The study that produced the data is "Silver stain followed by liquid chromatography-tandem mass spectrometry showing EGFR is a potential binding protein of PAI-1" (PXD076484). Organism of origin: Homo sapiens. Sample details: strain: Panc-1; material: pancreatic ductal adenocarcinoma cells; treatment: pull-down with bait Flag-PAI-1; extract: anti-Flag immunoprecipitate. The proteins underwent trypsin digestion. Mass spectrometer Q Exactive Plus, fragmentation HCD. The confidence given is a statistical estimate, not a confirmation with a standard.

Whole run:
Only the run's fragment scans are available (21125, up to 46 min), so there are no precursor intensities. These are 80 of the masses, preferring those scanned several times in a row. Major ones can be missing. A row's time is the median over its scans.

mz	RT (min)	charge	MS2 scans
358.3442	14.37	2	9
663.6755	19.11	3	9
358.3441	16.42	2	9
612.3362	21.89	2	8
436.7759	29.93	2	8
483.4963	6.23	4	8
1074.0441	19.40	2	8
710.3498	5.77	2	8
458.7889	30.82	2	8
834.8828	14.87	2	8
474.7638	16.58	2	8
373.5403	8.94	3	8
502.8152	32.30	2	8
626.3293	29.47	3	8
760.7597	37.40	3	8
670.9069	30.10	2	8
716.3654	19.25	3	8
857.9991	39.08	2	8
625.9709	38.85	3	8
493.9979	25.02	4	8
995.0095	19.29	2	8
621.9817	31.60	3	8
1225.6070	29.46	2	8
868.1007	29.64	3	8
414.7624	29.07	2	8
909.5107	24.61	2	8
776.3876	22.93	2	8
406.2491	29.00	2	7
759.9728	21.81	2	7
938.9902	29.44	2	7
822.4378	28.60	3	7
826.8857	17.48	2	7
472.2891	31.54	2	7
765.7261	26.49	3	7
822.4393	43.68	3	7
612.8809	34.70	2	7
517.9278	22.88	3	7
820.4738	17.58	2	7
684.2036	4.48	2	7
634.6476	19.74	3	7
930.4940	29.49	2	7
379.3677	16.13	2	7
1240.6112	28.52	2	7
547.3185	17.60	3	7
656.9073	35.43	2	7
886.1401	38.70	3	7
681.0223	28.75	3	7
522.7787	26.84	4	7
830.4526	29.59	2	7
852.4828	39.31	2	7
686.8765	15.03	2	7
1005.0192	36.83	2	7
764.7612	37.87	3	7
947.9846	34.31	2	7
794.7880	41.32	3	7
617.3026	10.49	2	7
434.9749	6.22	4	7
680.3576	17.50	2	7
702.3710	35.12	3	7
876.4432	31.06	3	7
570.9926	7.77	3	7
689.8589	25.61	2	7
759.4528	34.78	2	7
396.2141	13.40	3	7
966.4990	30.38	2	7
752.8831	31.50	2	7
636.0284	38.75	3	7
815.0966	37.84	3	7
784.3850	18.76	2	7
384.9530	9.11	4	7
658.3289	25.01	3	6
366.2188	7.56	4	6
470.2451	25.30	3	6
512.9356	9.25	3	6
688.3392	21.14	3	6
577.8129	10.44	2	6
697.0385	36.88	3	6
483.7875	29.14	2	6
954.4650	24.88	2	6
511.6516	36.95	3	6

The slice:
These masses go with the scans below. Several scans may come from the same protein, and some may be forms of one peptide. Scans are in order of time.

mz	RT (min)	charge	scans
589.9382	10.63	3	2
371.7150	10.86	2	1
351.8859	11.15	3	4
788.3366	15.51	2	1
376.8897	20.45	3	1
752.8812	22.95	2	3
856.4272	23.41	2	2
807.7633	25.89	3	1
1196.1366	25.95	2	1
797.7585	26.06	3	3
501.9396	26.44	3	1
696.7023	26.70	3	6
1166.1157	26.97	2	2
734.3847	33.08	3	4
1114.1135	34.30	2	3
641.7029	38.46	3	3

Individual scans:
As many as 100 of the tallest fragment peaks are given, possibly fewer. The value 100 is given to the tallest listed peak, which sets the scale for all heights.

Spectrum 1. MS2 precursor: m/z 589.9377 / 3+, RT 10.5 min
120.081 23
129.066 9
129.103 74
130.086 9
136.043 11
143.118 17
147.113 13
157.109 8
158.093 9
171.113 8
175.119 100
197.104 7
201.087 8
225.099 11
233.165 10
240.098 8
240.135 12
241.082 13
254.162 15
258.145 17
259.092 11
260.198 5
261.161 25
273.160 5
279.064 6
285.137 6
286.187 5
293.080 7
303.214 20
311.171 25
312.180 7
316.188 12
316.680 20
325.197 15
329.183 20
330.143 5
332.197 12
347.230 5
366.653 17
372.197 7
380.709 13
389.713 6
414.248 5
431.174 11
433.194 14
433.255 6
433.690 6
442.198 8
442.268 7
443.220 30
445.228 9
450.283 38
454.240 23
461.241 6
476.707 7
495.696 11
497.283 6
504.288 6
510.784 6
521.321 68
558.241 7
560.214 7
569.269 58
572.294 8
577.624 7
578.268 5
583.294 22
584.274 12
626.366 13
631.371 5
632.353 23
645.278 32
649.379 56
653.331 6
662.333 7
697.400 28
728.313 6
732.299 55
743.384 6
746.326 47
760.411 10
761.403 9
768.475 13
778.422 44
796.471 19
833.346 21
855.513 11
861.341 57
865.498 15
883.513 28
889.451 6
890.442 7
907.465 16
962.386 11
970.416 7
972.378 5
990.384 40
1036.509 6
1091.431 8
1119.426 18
Proposed peptides:
#1 RPAEDM[+31.9898]EEEQAFKR (prob. 0.90)
Fragment annotation:
175.12 → y1
521.32 → y4
569.27 → b5
861.34 → b7
649.38 → y5
732.30 → b6
778.42 → y6
990.38 → b8
450.28 → y3
261.16 → y4 2+
120.08 → F immonium
454.24 → b4
632.35 → y5-NH3
833.35 → a7
316.68 → y5-NH3 2+
303.21 → y2
1119.43 → b9
366.65 → b6 2+
907.47 → y7
325.20 → b3
254.16 → b2
380.71 → y6-H2O 2+
241.08 → int(EE-H2O)
962.39 → a8
431.17 → b7 2+
259.09 → int(EE)
495.70 → b8 2+
760.41 → y6-H2O
158.09 → y1-NH3
445.23 → y7-H2O 2+
157.11 → y1-H2O
1091.43 → a9
201.09 → int(AE)
560.21 → b9 2+
293.08 → int(M[+31.9898]E)
890.44 → y7-NH3
279.06 → int(DM[+31.9898])
285.14 → b5 2+
433.26 → y3-NH3
504.29 → y4-NH3
389.71 → y6 2+
889.45 → y7-H2O
1036.51 → y8
286.19 → y2-NH3
972.38 → b8-H2O

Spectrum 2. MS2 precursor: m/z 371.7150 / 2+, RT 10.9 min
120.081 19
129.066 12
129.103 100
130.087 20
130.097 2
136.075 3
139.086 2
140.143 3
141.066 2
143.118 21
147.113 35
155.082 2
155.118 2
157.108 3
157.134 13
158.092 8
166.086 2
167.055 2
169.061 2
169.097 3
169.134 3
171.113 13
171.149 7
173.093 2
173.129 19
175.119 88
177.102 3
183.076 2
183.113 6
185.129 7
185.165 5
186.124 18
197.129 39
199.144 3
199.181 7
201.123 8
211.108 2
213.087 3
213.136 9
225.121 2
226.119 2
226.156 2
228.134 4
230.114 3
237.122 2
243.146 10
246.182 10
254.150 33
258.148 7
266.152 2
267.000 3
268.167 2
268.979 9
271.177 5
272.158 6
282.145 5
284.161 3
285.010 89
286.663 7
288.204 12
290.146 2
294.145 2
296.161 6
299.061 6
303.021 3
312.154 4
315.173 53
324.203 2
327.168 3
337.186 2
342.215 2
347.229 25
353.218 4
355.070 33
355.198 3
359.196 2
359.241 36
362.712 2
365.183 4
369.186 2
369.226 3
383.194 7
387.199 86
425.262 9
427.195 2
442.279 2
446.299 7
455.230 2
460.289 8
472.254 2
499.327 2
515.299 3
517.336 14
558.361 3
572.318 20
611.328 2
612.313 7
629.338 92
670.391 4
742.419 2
Proposed peptides:
#1 IGGKPDR (prob. 0.99)
Fragment annotation:
629.34 → y6
175.12 → y1
387.20 → y3
315.17 → y6 2+
143.12 → a2
572.32 → y5
171.11 → b2
243.15 → int(GGK)
158.09 → y1-NH3
258.15 → y4 2+
286.66 → y5 2+
612.31 → y6-NH3
228.13 → b3
515.30 → y4
157.11 → y1-H2O
742.42 → parent
290.15 → y2
611.33 → y6-H2O
362.71 → parent-H2O 2+
369.19 → y3-H2O

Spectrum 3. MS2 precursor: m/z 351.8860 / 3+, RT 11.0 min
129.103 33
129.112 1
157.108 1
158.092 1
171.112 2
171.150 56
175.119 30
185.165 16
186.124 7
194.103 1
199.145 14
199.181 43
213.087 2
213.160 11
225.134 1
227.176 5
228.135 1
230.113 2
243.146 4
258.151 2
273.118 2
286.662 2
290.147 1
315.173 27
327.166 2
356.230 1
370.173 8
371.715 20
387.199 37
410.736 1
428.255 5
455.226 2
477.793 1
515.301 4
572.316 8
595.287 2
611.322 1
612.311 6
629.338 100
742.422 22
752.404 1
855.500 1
Compared with scan 2, the neutral mass is about 311.22 Da heavier. The peaks in common include scan 2's y1, y2, y3, y4 2+, y5, y5 2+, y6 and y6 2+.
Proposed peptides:
#1 VVLIGGKPDR (prob. 0.99)
Fragment annotation:
629.34 → y6
171.15 → a2
199.18 → int(LI-CO)
387.20 → y3
175.12 → y1
315.17 → y6 2+
742.42 → y7
371.72 → y7 2+
185.17 → int(VL-CO)
199.15 → b2
213.16 → int(VL)
370.17 → y3-NH3
572.32 → y5
186.12 → int(GK)
612.31 → y6-NH3
227.18 → int(LI)
428.26 → y8 2+
243.15 → int(GGK)
213.09 → int(PD)
171.11 → int(IG)
273.12 → y2-NH3
286.66 → y5 2+
258.15 → y4 2+
477.79 → y9 2+
356.23 → int(IGGK)
158.09 → y1-NH3
611.32 → y6-H2O
290.15 → y2
157.11 → y1-H2O
855.50 → y8
228.14 → int(IGG)
194.10 → y3 2+

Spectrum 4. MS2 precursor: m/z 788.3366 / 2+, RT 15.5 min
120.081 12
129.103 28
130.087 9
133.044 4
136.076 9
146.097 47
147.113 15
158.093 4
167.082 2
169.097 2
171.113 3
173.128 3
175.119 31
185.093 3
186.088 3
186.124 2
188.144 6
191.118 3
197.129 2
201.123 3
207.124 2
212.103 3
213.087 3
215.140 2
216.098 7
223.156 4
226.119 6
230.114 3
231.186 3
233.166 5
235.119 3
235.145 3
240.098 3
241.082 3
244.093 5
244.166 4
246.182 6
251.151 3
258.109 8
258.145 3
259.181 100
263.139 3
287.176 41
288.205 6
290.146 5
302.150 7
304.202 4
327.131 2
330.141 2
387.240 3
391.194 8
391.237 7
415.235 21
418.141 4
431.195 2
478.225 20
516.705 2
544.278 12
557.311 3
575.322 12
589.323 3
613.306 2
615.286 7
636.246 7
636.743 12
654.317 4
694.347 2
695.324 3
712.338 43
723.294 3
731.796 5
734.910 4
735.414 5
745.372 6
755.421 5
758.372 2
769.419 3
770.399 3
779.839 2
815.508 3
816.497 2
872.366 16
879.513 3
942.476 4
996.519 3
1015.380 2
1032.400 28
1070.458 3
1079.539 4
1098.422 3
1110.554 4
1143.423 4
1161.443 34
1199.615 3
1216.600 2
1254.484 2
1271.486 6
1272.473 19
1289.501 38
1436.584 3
Proposed peptides:
#1 [+26.0157]-LFQEC[+57.0215]C[+57.0215]PHSTDR (prob. 0.50)
Fragment annotation:
259.18 → a2
712.34 → y6
287.18 → b2
1289.50 → y10
1161.44 → y9
175.12 → y1
1032.40 → y8
415.24 → b3
478.23 → y4
1272.47 → y10-NH3
872.37 → y7
636.74 → y10-NH3 2+
544.28 → b4
120.08 → F immonium
258.11 → int(QE)
391.19 → y3
615.29 → y5
636.25 → y10-H2O 2+
1271.49 → y10-H2O
290.15 → y2
1143.42 → y9-H2O
133.04 → C(cam) immonium
158.09 → y1-NH3
418.14 → int(QEC[+57.0215])
235.12 → int(PH)
230.11 → int(QE-CO)
387.24 → a3
240.10 → int(QE-H2O)
1015.38 → y8-NH3
516.71 → y8 2+
207.12 → int(PH-CO)

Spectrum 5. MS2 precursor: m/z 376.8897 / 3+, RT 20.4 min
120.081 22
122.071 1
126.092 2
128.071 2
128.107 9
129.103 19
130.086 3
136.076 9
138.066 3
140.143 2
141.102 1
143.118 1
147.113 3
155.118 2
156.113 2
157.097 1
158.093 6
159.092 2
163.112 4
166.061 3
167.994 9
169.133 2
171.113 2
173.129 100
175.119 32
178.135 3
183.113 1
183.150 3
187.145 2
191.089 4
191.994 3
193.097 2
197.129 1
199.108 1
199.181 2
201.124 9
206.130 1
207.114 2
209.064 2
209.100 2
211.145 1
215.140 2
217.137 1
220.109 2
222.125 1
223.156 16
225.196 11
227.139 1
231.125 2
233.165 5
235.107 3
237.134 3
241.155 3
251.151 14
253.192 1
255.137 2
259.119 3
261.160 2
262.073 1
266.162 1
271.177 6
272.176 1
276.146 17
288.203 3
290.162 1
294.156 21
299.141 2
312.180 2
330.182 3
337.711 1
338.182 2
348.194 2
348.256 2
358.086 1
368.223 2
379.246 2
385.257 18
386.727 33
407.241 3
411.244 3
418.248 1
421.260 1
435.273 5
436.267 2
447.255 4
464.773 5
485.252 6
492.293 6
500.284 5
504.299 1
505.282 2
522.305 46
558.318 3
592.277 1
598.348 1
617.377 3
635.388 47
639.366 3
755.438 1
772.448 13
Proposed peptides:
#1 SLGVHLSFIR (prob. 0.99)
Fragment annotation:
173.13 → a2
635.39 → y5
522.31 → y4
386.73 → y6 2+
175.12 → y1
120.08 → F immonium
294.16 → int(GVH)
129.10 → int(GV-CO)
223.16 → int(HL-CO)
251.15 → int(HL)
772.45 → y6
201.12 → b2
271.18 → y2-NH3
485.25 → int(HLSF)
158.09 → y1-NH3
233.17 → int(FI-CO)
435.27 → y3
464.77 → y8 2+
288.20 → y2
237.13 → int(VH)
235.11 → int(SF)
407.24 → int(LGVH)
617.38 → y5-H2O
330.18 → int(LSF-H2O)
207.11 → int(SF-CO)
338.18 → int(HLS)
261.16 → int(FI)
171.11 → int(LG)
505.28 → y4-NH3
348.19 → int(LSF)
504.30 → y4-H2O
157.10 → int(GV)
183.11 → b2-H2O
143.12 → int(LG-CO)
418.25 → y3-NH3

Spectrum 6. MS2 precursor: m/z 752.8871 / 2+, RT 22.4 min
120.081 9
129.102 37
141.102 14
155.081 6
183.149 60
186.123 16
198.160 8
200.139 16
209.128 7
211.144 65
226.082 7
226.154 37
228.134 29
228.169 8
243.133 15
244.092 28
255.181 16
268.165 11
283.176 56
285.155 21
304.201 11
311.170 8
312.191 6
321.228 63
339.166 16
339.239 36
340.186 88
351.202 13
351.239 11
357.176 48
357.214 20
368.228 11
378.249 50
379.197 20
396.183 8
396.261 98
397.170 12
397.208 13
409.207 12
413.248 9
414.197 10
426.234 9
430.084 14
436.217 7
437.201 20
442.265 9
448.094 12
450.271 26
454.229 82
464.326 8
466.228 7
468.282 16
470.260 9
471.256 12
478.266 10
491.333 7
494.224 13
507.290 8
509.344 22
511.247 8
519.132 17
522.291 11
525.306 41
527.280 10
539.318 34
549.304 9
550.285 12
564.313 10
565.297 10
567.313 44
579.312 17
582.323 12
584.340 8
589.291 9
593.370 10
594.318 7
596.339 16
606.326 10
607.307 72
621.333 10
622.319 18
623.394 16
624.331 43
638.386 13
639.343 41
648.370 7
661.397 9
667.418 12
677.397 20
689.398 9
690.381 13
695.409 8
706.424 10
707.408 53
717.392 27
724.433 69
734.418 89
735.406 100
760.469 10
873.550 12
Proposed peptides:
#1 C[+39.9949]C[+57.0215]SGAIIVLTKSGR (prob. 0.40)
Fragment annotation:
519.13 → b5
430.08 → b4-H2O
448.09 → b4
873.55 → y8
760.47 → y7
661.40 → y6

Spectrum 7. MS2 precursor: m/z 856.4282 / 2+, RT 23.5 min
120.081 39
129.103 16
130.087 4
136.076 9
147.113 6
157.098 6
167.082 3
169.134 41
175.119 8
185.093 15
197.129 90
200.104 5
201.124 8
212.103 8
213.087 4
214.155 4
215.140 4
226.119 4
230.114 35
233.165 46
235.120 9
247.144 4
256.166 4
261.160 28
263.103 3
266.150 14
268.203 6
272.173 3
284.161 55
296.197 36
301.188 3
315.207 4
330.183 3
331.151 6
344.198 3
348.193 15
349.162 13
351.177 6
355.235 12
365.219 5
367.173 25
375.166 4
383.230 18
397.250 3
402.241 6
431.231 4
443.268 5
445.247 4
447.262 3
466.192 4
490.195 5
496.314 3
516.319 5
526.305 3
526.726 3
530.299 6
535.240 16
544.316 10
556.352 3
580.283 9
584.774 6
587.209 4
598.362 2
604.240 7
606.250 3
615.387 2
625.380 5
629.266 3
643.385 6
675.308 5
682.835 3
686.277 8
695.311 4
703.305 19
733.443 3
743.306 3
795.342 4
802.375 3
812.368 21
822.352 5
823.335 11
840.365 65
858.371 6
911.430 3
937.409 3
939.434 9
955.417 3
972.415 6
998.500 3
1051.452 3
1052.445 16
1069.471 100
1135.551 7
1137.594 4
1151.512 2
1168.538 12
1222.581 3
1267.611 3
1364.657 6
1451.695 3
Proposed peptides:
#1 FLSPVVPNYDNVHPN (prob. 0.99)
Fragment annotation:
1069.47 → y9
197.13 → int(PV)
840.37 → y7-H2O
284.16 → int(SPV)
233.17 → a2
169.13 → int(PV-CO)
120.08 → F immonium
296.20 → int(PVV)
230.11 → y2
261.16 → b2
367.17 → y3
703.31 → int(PNYDNV)
383.23 → int(SPVV)
535.24 → y9 2+
1052.45 → y9-NH3
185.09 → int(SP)
348.19 → b3
266.15 → int(SPV-H2O)
349.16 → y3-H2O
1168.54 → y10
544.32 → b5
580.28 → y5
136.08 → Y immonium
235.12 → int(HP)
212.10 → y2-H2O
201.12 → int(LS)
604.24 → int(PNYDN)
972.42 → y8
1364.66 → y12
351.18 → int(NVH)
643.39 → b6
584.77 → y10 2+
858.37 → y7
157.10 → int(SP-CO)
490.20 → int(PNYD)
516.32 → a5
625.38 → b6-H2O
695.31 → y6
375.17 → int(PNY)
213.09 → y2-NH3
445.25 → b4
526.73 → y9-NH3 2+
682.84 → y12 2+
526.31 → b5-H2O
330.18 → b3-H2O
167.08 → int(SP-H2O)
1051.45 → y9-H2O
1451.70 → y13
1267.61 → y11
615.39 → a6
1151.51 → y10-NH3

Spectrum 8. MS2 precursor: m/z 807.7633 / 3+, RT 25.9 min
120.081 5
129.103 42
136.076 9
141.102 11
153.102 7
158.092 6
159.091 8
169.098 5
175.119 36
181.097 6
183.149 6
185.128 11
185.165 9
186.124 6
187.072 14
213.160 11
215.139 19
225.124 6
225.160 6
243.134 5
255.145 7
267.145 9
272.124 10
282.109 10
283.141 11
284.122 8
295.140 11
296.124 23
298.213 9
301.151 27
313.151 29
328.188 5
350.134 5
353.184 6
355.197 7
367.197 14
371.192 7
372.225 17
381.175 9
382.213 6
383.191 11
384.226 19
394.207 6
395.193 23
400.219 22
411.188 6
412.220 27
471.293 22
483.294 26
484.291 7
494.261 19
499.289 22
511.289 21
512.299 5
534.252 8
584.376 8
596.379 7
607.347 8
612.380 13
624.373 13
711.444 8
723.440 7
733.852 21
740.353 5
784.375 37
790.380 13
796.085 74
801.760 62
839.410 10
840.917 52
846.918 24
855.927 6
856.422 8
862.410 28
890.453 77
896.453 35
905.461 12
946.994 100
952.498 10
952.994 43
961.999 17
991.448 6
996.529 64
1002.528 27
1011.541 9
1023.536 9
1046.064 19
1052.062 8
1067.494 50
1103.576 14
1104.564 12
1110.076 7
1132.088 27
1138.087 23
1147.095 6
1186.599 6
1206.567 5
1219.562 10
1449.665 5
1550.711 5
Proposed peptides:
#1 KGDVVIVLTGW[+15.9949]R[+14.0157]PGSGFTNTMR (prob. 0.40)
Fragment annotation:
801.76 → parent-H2O 3+
1067.49 → y10
952.99 → y17-H2O 2+
175.12 → y1
896.45 → y16-H2O 2+
1002.53 → y18-H2O 2+
301.15 → b3
483.29 → b10-NH3 2+
846.92 → y15-H2O 2+
1138.09 → y21-H2O 2+
400.22 → b4
499.29 → b5
471.29 → a5
372.23 → a4
962.00 → y17 2+
790.38 → y14-H2O 2+
612.38 → b6
905.46 → y16 2+
383.19 → b4-NH3
283.14 → b3-H2O
272.12 → int(GDV)
1011.54 → y18 2+
159.09 → W immonium
1052.06 → y19-H2O 2+
534.25 → y10 2+
584.38 → a6
711.44 → b7
856.42 → y15 2+ M+1
284.12 → b3-NH3
1110.08 → y20-NH3 2+
371.19 → int(GDVV)
855.93 → y15 2+
158.09 → y1-NH3
382.21 → b4-H2O
186.12 → b2
1147.10 → y21 2+
120.08 → F immonium
169.10 → b2-NH3
740.35 → y13-NH3 2+

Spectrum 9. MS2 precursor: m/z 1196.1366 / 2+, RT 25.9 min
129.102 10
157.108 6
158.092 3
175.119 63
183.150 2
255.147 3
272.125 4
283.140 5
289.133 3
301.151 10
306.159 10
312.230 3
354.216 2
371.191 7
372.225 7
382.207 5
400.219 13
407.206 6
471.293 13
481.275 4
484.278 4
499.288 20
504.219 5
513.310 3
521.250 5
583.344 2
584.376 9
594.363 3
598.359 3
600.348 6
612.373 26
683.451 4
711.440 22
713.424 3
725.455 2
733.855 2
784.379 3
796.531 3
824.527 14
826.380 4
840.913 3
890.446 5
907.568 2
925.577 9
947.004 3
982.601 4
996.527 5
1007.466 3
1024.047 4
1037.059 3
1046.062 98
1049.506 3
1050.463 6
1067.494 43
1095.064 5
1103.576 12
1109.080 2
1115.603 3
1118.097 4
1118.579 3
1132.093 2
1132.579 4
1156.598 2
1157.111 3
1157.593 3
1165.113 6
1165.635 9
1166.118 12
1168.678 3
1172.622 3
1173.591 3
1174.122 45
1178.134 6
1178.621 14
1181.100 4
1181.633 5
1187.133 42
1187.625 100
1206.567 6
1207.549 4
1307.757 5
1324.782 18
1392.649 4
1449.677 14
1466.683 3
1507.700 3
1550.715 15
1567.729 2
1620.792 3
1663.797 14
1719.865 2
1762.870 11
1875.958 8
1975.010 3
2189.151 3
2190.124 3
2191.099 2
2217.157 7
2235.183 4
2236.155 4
Proposed peptides:
#1 KGDVVIVLTGWRPGSGFTNTMR (prob. 0.99)
Fragment annotation:
1187.63 → parent-NH3 2+
1046.06 → y19 2+
175.12 → y1
1067.49 → y10
1187.13 → parent-H2O 2+
612.37 → b6
711.44 → b7
499.29 → b5
1324.78 → b12
1550.72 → y14-NH3
824.53 → b8
1449.68 → y13-NH3
1663.80 → y15-NH3
471.29 → a5
400.22 → b4
1103.58 → y20 2+
1762.87 → y16-NH3
301.15 → b3
306.16 → y2
925.58 → b9
584.38 → a6
1875.96 → y17-NH3
2217.16 → b21
372.23 → a4
371.19 → int(GDVV)
1050.46 → y10-NH3
1206.57 → y11-NH3
407.21 → y3
157.11 → y1-H2O
283.14 → b3-H2O
1095.06 → y20-NH3 2+
382.21 → b4-H2O
890.45 → y16 2+
504.22 → y4-NH3
521.25 → y4
996.53 → y18 2+
1307.76 → b12-NH3
1392.65 → y12-NH3
272.13 → int(GDV)
481.28 → b5-H2O
982.60 → b10
826.38 → y7
1168.68 → b11
158.09 → y1-NH3
840.91 → y15 2+
289.13 → y2-NH3
1975.01 → y18-NH3
2189.15 → y20-NH3
947.00 → y17 2+
796.53 → a8
594.36 → b6-H2O
784.38 → y14 2+
1037.06 → y19-H2O 2+
312.23 → int(VVI)
1466.68 → y13
733.86 → y13 2+
1109.08 → b21 2+
907.57 → b9-H2O
1132.09 → y21 2+
1567.73 → y14

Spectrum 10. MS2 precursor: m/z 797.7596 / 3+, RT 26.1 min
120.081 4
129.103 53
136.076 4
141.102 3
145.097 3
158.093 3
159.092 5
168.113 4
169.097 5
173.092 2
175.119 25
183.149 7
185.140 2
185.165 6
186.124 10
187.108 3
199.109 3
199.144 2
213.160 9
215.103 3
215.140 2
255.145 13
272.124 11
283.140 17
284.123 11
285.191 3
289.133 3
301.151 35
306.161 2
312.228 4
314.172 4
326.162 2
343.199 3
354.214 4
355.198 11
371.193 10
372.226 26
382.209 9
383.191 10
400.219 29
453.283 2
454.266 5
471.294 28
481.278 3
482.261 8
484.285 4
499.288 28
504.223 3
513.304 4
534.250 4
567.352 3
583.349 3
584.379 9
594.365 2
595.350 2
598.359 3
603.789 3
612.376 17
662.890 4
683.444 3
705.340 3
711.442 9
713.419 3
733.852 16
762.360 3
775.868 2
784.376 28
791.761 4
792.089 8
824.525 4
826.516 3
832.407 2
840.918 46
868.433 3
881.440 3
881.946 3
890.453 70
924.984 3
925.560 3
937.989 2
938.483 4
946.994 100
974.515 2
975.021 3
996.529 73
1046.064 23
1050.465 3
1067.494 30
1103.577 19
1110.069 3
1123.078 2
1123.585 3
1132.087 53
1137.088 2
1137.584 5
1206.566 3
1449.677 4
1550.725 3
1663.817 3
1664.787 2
Same neutral mass as scan 9, at another charge and at about the same time. Shared peaks include that scan's y14 2+, y15 2+, y16 2+, y17 2+, y18 2+, y19 2+, y20 2+ and y21 2+.
Proposed peptides:
#1 KGDVVIVLTGWRPGSGFTNTMR (prob. 0.99)
Fragment annotation:
946.99 → y17 2+
996.53 → y18 2+
890.45 → y16 2+
1132.09 → y21 2+
840.92 → y15 2+
301.15 → b3
1067.49 → y10
400.22 → b4
471.29 → a5
499.29 → b5
784.38 → y14 2+
372.23 → a4
175.12 → y1
1046.06 → y19 2+
1103.58 → y20 2+
283.14 → b3-H2O
612.38 → b6
733.85 → y13 2+
284.12 → b3-NH3
272.12 → int(GDV)
371.19 → int(GDVV)
186.12 → b2
383.19 → b4-NH3
382.21 → b4-H2O
584.38 → a6
213.16 → int(VI)
711.44 → b7
482.26 → b5-NH3
792.09 → parent-NH3 3+
185.17 → int(VI-CO)
159.09 → W immonium
169.10 → b2-NH3
168.11 → b2-H2O
534.25 → y10 2+
314.17 → int(DVV)
120.08 → F immonium
312.23 → int(VVI)
791.76 → parent-H2O 3+
1449.68 → y13-NH3
662.89 → b12 2+
938.48 → y17-NH3 2+
824.53 → b8
705.34 → y12 2+
481.28 → b5-H2O
1550.73 → y14-NH3
1206.57 → y11-NH3
881.95 → y16-NH3 2+
1050.47 → y10-NH3
215.10 → int(DV)
1123.59 → y21-H2O 2+ M+1
158.09 → y1-NH3
683.44 → a7
187.11 → int(DV-CO)
289.13 → y2-NH3
504.22 → y4-NH3
603.79 → y11-NH3 2+
1663.82 → y15-NH3
881.44 → y16-H2O 2+
937.99 → y17-H2O 2+
306.16 → y2
199.14 → int(VV)
215.14 → int(LT)
595.35 → b6-NH3
832.41 → y15-NH3 2+
775.87 → y14-NH3 2+
1123.08 → y21-H2O 2+
594.37 → b6-H2O

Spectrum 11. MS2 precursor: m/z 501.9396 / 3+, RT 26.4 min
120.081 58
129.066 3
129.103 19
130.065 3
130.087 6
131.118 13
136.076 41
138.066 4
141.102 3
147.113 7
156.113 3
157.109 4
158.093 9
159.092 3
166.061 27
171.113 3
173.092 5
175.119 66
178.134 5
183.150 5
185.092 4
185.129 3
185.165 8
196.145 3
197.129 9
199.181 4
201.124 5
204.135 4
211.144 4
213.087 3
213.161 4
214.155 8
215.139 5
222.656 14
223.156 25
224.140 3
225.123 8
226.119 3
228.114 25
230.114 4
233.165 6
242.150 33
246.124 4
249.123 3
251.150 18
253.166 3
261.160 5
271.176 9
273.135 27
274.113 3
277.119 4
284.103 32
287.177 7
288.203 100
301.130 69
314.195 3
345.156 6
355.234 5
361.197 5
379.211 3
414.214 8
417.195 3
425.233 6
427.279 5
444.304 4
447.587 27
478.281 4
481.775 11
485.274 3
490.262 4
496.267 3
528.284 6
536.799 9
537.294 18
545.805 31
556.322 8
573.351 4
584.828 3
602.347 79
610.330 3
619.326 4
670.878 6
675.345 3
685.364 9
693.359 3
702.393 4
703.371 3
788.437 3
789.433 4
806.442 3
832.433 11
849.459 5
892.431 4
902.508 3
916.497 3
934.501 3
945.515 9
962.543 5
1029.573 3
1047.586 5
Proposed peptides:
#1 YHLQLFEELRR (prob. 0.99)
Fragment annotation:
602.35 → y9 2+
301.13 → b2
175.12 → y1
120.08 → F immonium
136.08 → Y immonium
242.15 → int(LQ)
545.81 → y8 2+
447.59 → y10 3+
273.14 → a2
223.16 → int(HL-CO)
251.15 → int(HL)
537.29 → y8-NH3 2+
222.66 → y3 2+
832.43 → y6-NH3
481.78 → y7 2+
685.36 → y5-NH3
945.52 → y7-NH3
158.09 → y1-NH3
536.80 → y8-H2O 2+
214.16 → int(LQ-CO)
414.21 → b3
556.32 → y4-NH3
287.18 → y4 2+
233.17 → int(LF-CO)
425.23 → y6 2+
670.88 → y10 2+
849.46 → y6
355.23 → int(LQL)
427.28 → y3-NH3
962.54 → y7
261.16 → int(LF)
277.12 → int(FE)
444.30 → y3
573.35 → y4
702.39 → y5
157.11 → y1-H2O
249.12 → int(FE-CO)
379.21 → int(HLQ)
496.27 → parent-NH3 3+
314.20 → y2-NH3

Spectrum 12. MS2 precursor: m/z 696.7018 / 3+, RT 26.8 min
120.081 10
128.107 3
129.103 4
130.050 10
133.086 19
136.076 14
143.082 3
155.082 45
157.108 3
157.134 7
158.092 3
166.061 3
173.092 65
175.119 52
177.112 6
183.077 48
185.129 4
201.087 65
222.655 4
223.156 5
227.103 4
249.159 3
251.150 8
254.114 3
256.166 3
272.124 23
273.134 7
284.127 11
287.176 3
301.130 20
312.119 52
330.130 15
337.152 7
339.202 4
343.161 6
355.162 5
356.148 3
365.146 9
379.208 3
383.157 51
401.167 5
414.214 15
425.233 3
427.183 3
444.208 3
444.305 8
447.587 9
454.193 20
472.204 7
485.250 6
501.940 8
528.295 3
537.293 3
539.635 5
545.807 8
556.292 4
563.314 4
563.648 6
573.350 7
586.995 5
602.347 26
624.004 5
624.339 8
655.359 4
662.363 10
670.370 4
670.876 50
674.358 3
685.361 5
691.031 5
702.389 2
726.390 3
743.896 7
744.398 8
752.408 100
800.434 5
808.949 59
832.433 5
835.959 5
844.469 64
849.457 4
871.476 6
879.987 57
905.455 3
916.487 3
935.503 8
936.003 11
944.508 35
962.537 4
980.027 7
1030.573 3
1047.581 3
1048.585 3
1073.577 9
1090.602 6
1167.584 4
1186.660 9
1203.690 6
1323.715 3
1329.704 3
Relative to scan 11, this peptide measures about 584.29 Da heavier. Shared peaks include scan 11's y4 2+, y5, y6, y6 2+, y7, y8 2+, y9 2+ and y10 2+.
Proposed peptides:
#1 EAEAAIYHLQLFEELRR (prob. 0.99)
Fragment annotation:
752.41 → y11 2+
201.09 → b2
173.09 → a2
844.47 → y13 2+
808.95 → y12 2+
879.99 → y14 2+
175.12 → y1
312.12 → b3-H2O
383.16 → b4-H2O
670.88 → y10 2+
183.08 → b2-H2O
944.51 → y15 2+
602.35 → y9 2+
272.12 → int(AEA)
454.19 → b5-H2O
301.13 → int(YH)
330.13 → b3
414.21 → int(IYH)
136.08 → Y immonium
936.00 → y15-NH3 2+
662.36 → y10-NH3 2+
120.08 → F immonium
1186.66 → y9-NH3
1073.58 → y8-NH3
935.50 → y15-H2O 2+
444.31 → y3
251.15 → int(HL)
545.81 → y8 2+
744.40 → y11-NH3 2+ M+1
573.35 → y4
980.03 → y16 2+
743.90 → y11-NH3 2+
273.13 → int(YH-CO)
472.20 → b5
157.13 → int(AI-CO)
1090.60 → y8
343.16 → int(AEAA)
485.25 → int(AIYH)
871.48 → y14-NH3 2+
1203.69 → y9
835.96 → y13-NH3 2+
685.36 → y5-NH3
401.17 → b4
832.43 → y6-NH3
800.43 → y12-NH3 2+
223.16 → int(HL-CO)
587.00 → y14 3+
691.03 → parent-NH3 3+
849.46 → y6
962.54 → y7
222.66 → y3 2+
185.13 → int(AI)
256.17 → int(AAI)
143.08 → int(AA)
254.11 → int(AEA-H2O)
157.11 → y1-H2O
537.29 → y8-NH3 2+
425.23 → y6 2+
287.18 → y4 2+
158.09 → y1-NH3
1323.72 → y10-NH3
379.21 → int(HLQ)
444.21 → a5
702.39 → y5

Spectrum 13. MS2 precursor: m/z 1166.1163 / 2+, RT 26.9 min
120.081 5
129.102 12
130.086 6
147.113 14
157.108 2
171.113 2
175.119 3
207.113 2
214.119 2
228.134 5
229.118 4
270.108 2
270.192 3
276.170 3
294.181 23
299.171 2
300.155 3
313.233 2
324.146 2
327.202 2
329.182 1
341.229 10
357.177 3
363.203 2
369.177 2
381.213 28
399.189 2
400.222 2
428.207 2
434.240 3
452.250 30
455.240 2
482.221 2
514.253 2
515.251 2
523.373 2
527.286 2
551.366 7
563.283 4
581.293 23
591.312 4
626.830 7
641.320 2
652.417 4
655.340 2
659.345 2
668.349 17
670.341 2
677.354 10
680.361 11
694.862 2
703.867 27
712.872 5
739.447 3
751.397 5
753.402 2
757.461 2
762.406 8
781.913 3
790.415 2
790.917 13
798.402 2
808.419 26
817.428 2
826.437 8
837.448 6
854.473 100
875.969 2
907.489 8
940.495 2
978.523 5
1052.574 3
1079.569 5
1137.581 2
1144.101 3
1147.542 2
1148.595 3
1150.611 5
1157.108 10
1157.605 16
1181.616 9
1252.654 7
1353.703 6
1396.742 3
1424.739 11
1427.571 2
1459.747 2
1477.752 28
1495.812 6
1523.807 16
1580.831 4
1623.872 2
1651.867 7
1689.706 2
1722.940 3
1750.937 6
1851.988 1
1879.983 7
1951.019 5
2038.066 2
Proposed peptides:
#1 RLAPITSDPTEATAVGAVEASFK (prob. 0.99)
Fragment annotation:
854.47 → b8
452.25 → y4
1477.75 → y15
381.21 → y3
703.87 → b14-H2O 2+
808.42 → y8
581.29 → y5
294.18 → y2
668.35 → b13-H2O 2+
1523.81 → b15
1157.61 → parent-NH3 2+
147.11 → y1
790.92 → b16 2+
129.10 → y1-H2O
1424.74 → b14
680.36 → y6
1157.11 → parent-H2O 2+
341.23 → b3
677.35 → b13 2+
1181.62 → b11
907.49 → y9
826.44 → b17 2+
762.41 → b15 2+
1879.98 → b19
1651.87 → b17
626.83 → b12 2+
1252.65 → b12
551.37 → b5
1495.81 → a15
837.45 → b8-NH3
1750.94 → b18
130.09 → y1-NH3
1353.70 → b13
712.87 → b14 2+
228.13 → int(AVG)
120.08 → F immonium
978.52 → y10
1150.61 → y12
751.40 → y7
1951.02 → b20
1079.57 → y11
591.31 → b11 2+
1580.83 → b16
229.12 → int(VE)
563.28 → y5-H2O
652.42 → b6
434.24 → y4-H2O
739.45 → b7
276.17 → y2-H2O
1722.94 → a18
781.91 → b16-H2O 2+
270.19 → b2
1052.57 → b10
300.16 → int(AVE)
357.18 → int(GAVE)
1396.74 → a14
753.40 → b15-H2O 2+
817.43 → b17-H2O 2+
875.97 → b18 2+
514.25 → int(PITSD)
171.11 → int(AV)
1623.87 → a17
327.20 → int(VGAV)
363.20 → y3-H2O
1459.75 → y15-H2O
313.23 → a3
790.42 → y8-H2O
299.17 → int(AVGA)
523.37 → a5
940.50 → b19 2+
399.19 → int(PTEA)
1851.99 → a19
329.18 → int(TAVG)

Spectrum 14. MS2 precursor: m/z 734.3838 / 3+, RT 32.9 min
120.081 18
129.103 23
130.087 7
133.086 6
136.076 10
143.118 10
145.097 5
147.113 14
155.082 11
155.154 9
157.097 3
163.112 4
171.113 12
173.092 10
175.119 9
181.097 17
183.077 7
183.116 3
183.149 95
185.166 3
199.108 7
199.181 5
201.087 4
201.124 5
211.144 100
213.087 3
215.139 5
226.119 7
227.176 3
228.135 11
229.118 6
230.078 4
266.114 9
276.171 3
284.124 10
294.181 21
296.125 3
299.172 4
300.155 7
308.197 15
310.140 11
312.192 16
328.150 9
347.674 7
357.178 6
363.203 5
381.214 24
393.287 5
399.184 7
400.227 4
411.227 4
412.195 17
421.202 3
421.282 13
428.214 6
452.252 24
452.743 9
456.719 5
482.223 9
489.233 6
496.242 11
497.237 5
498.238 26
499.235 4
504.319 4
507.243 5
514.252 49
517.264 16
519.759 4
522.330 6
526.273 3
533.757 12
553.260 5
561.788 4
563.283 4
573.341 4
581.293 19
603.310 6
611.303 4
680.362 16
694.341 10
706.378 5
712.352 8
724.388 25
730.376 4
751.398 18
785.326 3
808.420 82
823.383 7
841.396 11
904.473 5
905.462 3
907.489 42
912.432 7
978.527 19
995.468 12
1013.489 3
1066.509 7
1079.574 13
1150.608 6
Relative to scan 13, the neutral mass is about 130.09 Da lighter. Recurring here: scan 13's y5, y6, y7, y8, y9, y10, y11 and y12. Shifted by that mass: scan 13's b3 to 211.14 (b2 here), b5 to 421.28 (b4 here), b6 to 522.33 (b5 here), b8 to 724.39 (b7 here).
Proposed peptides:
#1 [+26.0157]-LAPITSDPTEATAVGAVEASFK (prob. 0.85)
Fragment annotation:
211.14 → b2
183.15 → a2
808.42 → y8
514.25 → int(PITSD)
907.49 → y9
724.39 → b7
381.21 → y3
452.25 → y4
129.10 → y1-H2O
294.18 → y2
978.53 → y10
581.29 → y5
120.08 → F immonium
751.40 → y7
181.10 → int(PT-H2O)
680.36 → y6
312.19 → int(PIT)
308.20 → b3
147.11 → y1
1079.57 → y11
421.28 → b4
171.11 → int(AV)
155.08 → int(AT-H2O)
310.14 → int(PTE-H2O)
228.14 → int(AVG)
143.12 → int(AV-CO)
173.09 → int(AT)
328.15 → int(PTE)
130.09 → y1-NH3
183.08 → int(EA-H2O)
300.16 → int(AVE)
199.11 → int(PT)
1150.61 → y12
229.12 → int(VE)
522.33 → b5
357.18 → int(GAVE)
393.29 → a4
363.20 → y3-H2O
904.47 → b9-H2O
145.10 → int(AT-CO)
201.12 → int(VE-CO)
215.14 → int(IT)
706.38 → b7-H2O
563.28 → y5-H2O
201.09 → int(EA)
299.17 → int(AVGA)
504.32 → b5-H2O
730.38 → y15-H2O 2+
611.30 → int(PITSDP)
213.09 → int(DP)
276.17 → y2-H2O
157.10 → int(VG)

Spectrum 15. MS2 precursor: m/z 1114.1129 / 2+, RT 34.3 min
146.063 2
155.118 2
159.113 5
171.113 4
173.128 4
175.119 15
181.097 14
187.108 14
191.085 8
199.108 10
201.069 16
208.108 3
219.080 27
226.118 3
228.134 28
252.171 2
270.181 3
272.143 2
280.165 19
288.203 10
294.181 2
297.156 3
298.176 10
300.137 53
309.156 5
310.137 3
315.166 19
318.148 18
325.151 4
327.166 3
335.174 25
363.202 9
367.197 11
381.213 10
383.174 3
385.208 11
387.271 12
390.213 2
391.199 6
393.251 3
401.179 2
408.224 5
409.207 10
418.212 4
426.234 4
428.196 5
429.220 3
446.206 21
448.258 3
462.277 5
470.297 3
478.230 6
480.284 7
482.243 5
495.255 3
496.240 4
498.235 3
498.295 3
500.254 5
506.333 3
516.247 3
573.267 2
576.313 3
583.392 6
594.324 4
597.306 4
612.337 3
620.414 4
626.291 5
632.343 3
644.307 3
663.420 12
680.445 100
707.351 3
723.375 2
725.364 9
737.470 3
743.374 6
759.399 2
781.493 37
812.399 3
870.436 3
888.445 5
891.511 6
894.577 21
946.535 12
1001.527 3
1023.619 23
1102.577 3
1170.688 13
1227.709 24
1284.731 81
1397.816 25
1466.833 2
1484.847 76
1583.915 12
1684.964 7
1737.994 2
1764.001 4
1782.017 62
Proposed peptides:
#1 MSVQPTVSLGGFEITPPVVLR (prob. 0.99)
Fragment annotation:
680.45 → y6
1284.73 → y12
1484.85 → y14
1782.02 → y17
300.14 → b3-H2O
781.49 → y7
228.13 → int(VQ)
219.08 → b2
1397.82 → y13
1227.71 → y11
1023.62 → y9
446.21 → b4
894.58 → y8
280.17 → int(PTV-H2O)
315.17 → int(SVQ)
318.15 → b3
201.07 → b2-H2O
175.12 → y1
181.10 → int(PT-H2O)
187.11 → int(SV)
1170.69 → y10
663.42 → y6-NH3
387.27 → y3
1583.92 → y15
946.54 → y18-H2O 2+
385.21 → int(PTVS)
298.18 → int(PTV)
199.11 → int(PT)
288.20 → y2
725.36 → b7-H2O
191.09 → a2
1684.96 → y16
583.39 → y5
891.51 → y17 2+
743.37 → b7
159.11 → int(SV-CO)
309.16 → int(QPT-H2O)
428.20 → b4-H2O
626.29 → b6-H2O
1764.00 → y17-H2O
171.11 → int(LG)
418.21 → a4
426.23 → int(VQPT)
644.31 → b6
327.17 → int(QPT)
498.30 → int(PTVSL)
297.16 → int(SVQ-H2O)
226.12 → int(QP)
812.40 → b8-H2O
393.25 → int(PPVV)
506.33 → int(PPVVL)
1466.83 → y14-H2O
294.18 → int(PPV)

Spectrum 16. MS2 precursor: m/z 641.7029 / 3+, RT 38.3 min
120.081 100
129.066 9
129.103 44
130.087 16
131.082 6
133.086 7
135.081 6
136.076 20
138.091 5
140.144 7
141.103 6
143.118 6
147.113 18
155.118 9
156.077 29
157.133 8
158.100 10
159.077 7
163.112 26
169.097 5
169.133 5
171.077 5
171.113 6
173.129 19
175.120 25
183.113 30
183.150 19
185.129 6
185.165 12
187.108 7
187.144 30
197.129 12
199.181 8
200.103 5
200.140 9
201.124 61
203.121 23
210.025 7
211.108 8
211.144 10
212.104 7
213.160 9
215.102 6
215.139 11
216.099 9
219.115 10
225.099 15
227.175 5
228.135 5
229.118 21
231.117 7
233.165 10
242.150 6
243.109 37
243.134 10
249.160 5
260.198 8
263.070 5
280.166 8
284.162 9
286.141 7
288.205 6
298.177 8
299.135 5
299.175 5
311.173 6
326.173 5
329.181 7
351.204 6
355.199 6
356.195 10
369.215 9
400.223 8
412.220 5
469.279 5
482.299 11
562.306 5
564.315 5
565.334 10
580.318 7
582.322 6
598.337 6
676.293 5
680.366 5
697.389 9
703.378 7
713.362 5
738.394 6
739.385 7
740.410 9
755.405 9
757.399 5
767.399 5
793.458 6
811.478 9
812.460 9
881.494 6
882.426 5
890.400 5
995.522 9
Proposed peptides: unidentified

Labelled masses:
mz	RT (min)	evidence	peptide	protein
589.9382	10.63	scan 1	RPAEDM[+31.9898]EEEQAFKR	HNRNPK
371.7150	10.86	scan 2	IGGKPDR	HNRNPK
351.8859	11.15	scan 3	VVLIGGKPDR	HNRNPK
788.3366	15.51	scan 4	[+26.0157]-LFQEC[+57.0215]C[+57.0215]PHSTDR (uncertain)	HNRNPK, if the peptide is right
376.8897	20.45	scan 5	SLGVHLSFIR	ARFGAP2 (or a close relative)
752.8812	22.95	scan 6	C[+39.9949]C[+57.0215]SGAIIVLTKSGR (only a guess)	PKM, if the peptide is right
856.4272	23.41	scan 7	FLSPVVPNYDNVHPN	EIF3L
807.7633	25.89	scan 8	KGDVVIVLTGW[+15.9949]R[+14.0157]PGSGFTNTMR (only a guess)	PKM, if the peptide is right
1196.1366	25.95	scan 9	KGDVVIVLTGWRPGSGFTNTMR	PKM
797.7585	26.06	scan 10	KGDVVIVLTGWRPGSGFTNTMR	PKM
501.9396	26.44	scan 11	YHLQLFEELRR	PKM
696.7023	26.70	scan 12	EAEAAIYHLQLFEELRR	PKM
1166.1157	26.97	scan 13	RLAPITSDPTEATAVGAVEASFK	PKM
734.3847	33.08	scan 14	[+26.0157]-LAPITSDPTEATAVGAVEASFK	PKM
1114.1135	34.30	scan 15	MSVQPTVSLGGFEITPPVVLR	NPM1
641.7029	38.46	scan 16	unknown	-

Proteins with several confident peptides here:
- Scans 1, 2 and 3: 3 peptides of Heterogeneous nuclear ribonucleoprotein K (HNRNPK, P61978). These scans cover residues 22-35 and 192-201 of its 463 residues. Scan 4 may belong here too.
- Scans 9, 10, 11, 12, 13 and 14: 5 peptides of Pyruvate kinase PKM (PKM, P14618). These scans cover residues 384-422 and 505-526 of its 531 residues. Scans 6 and 8 may belong here too.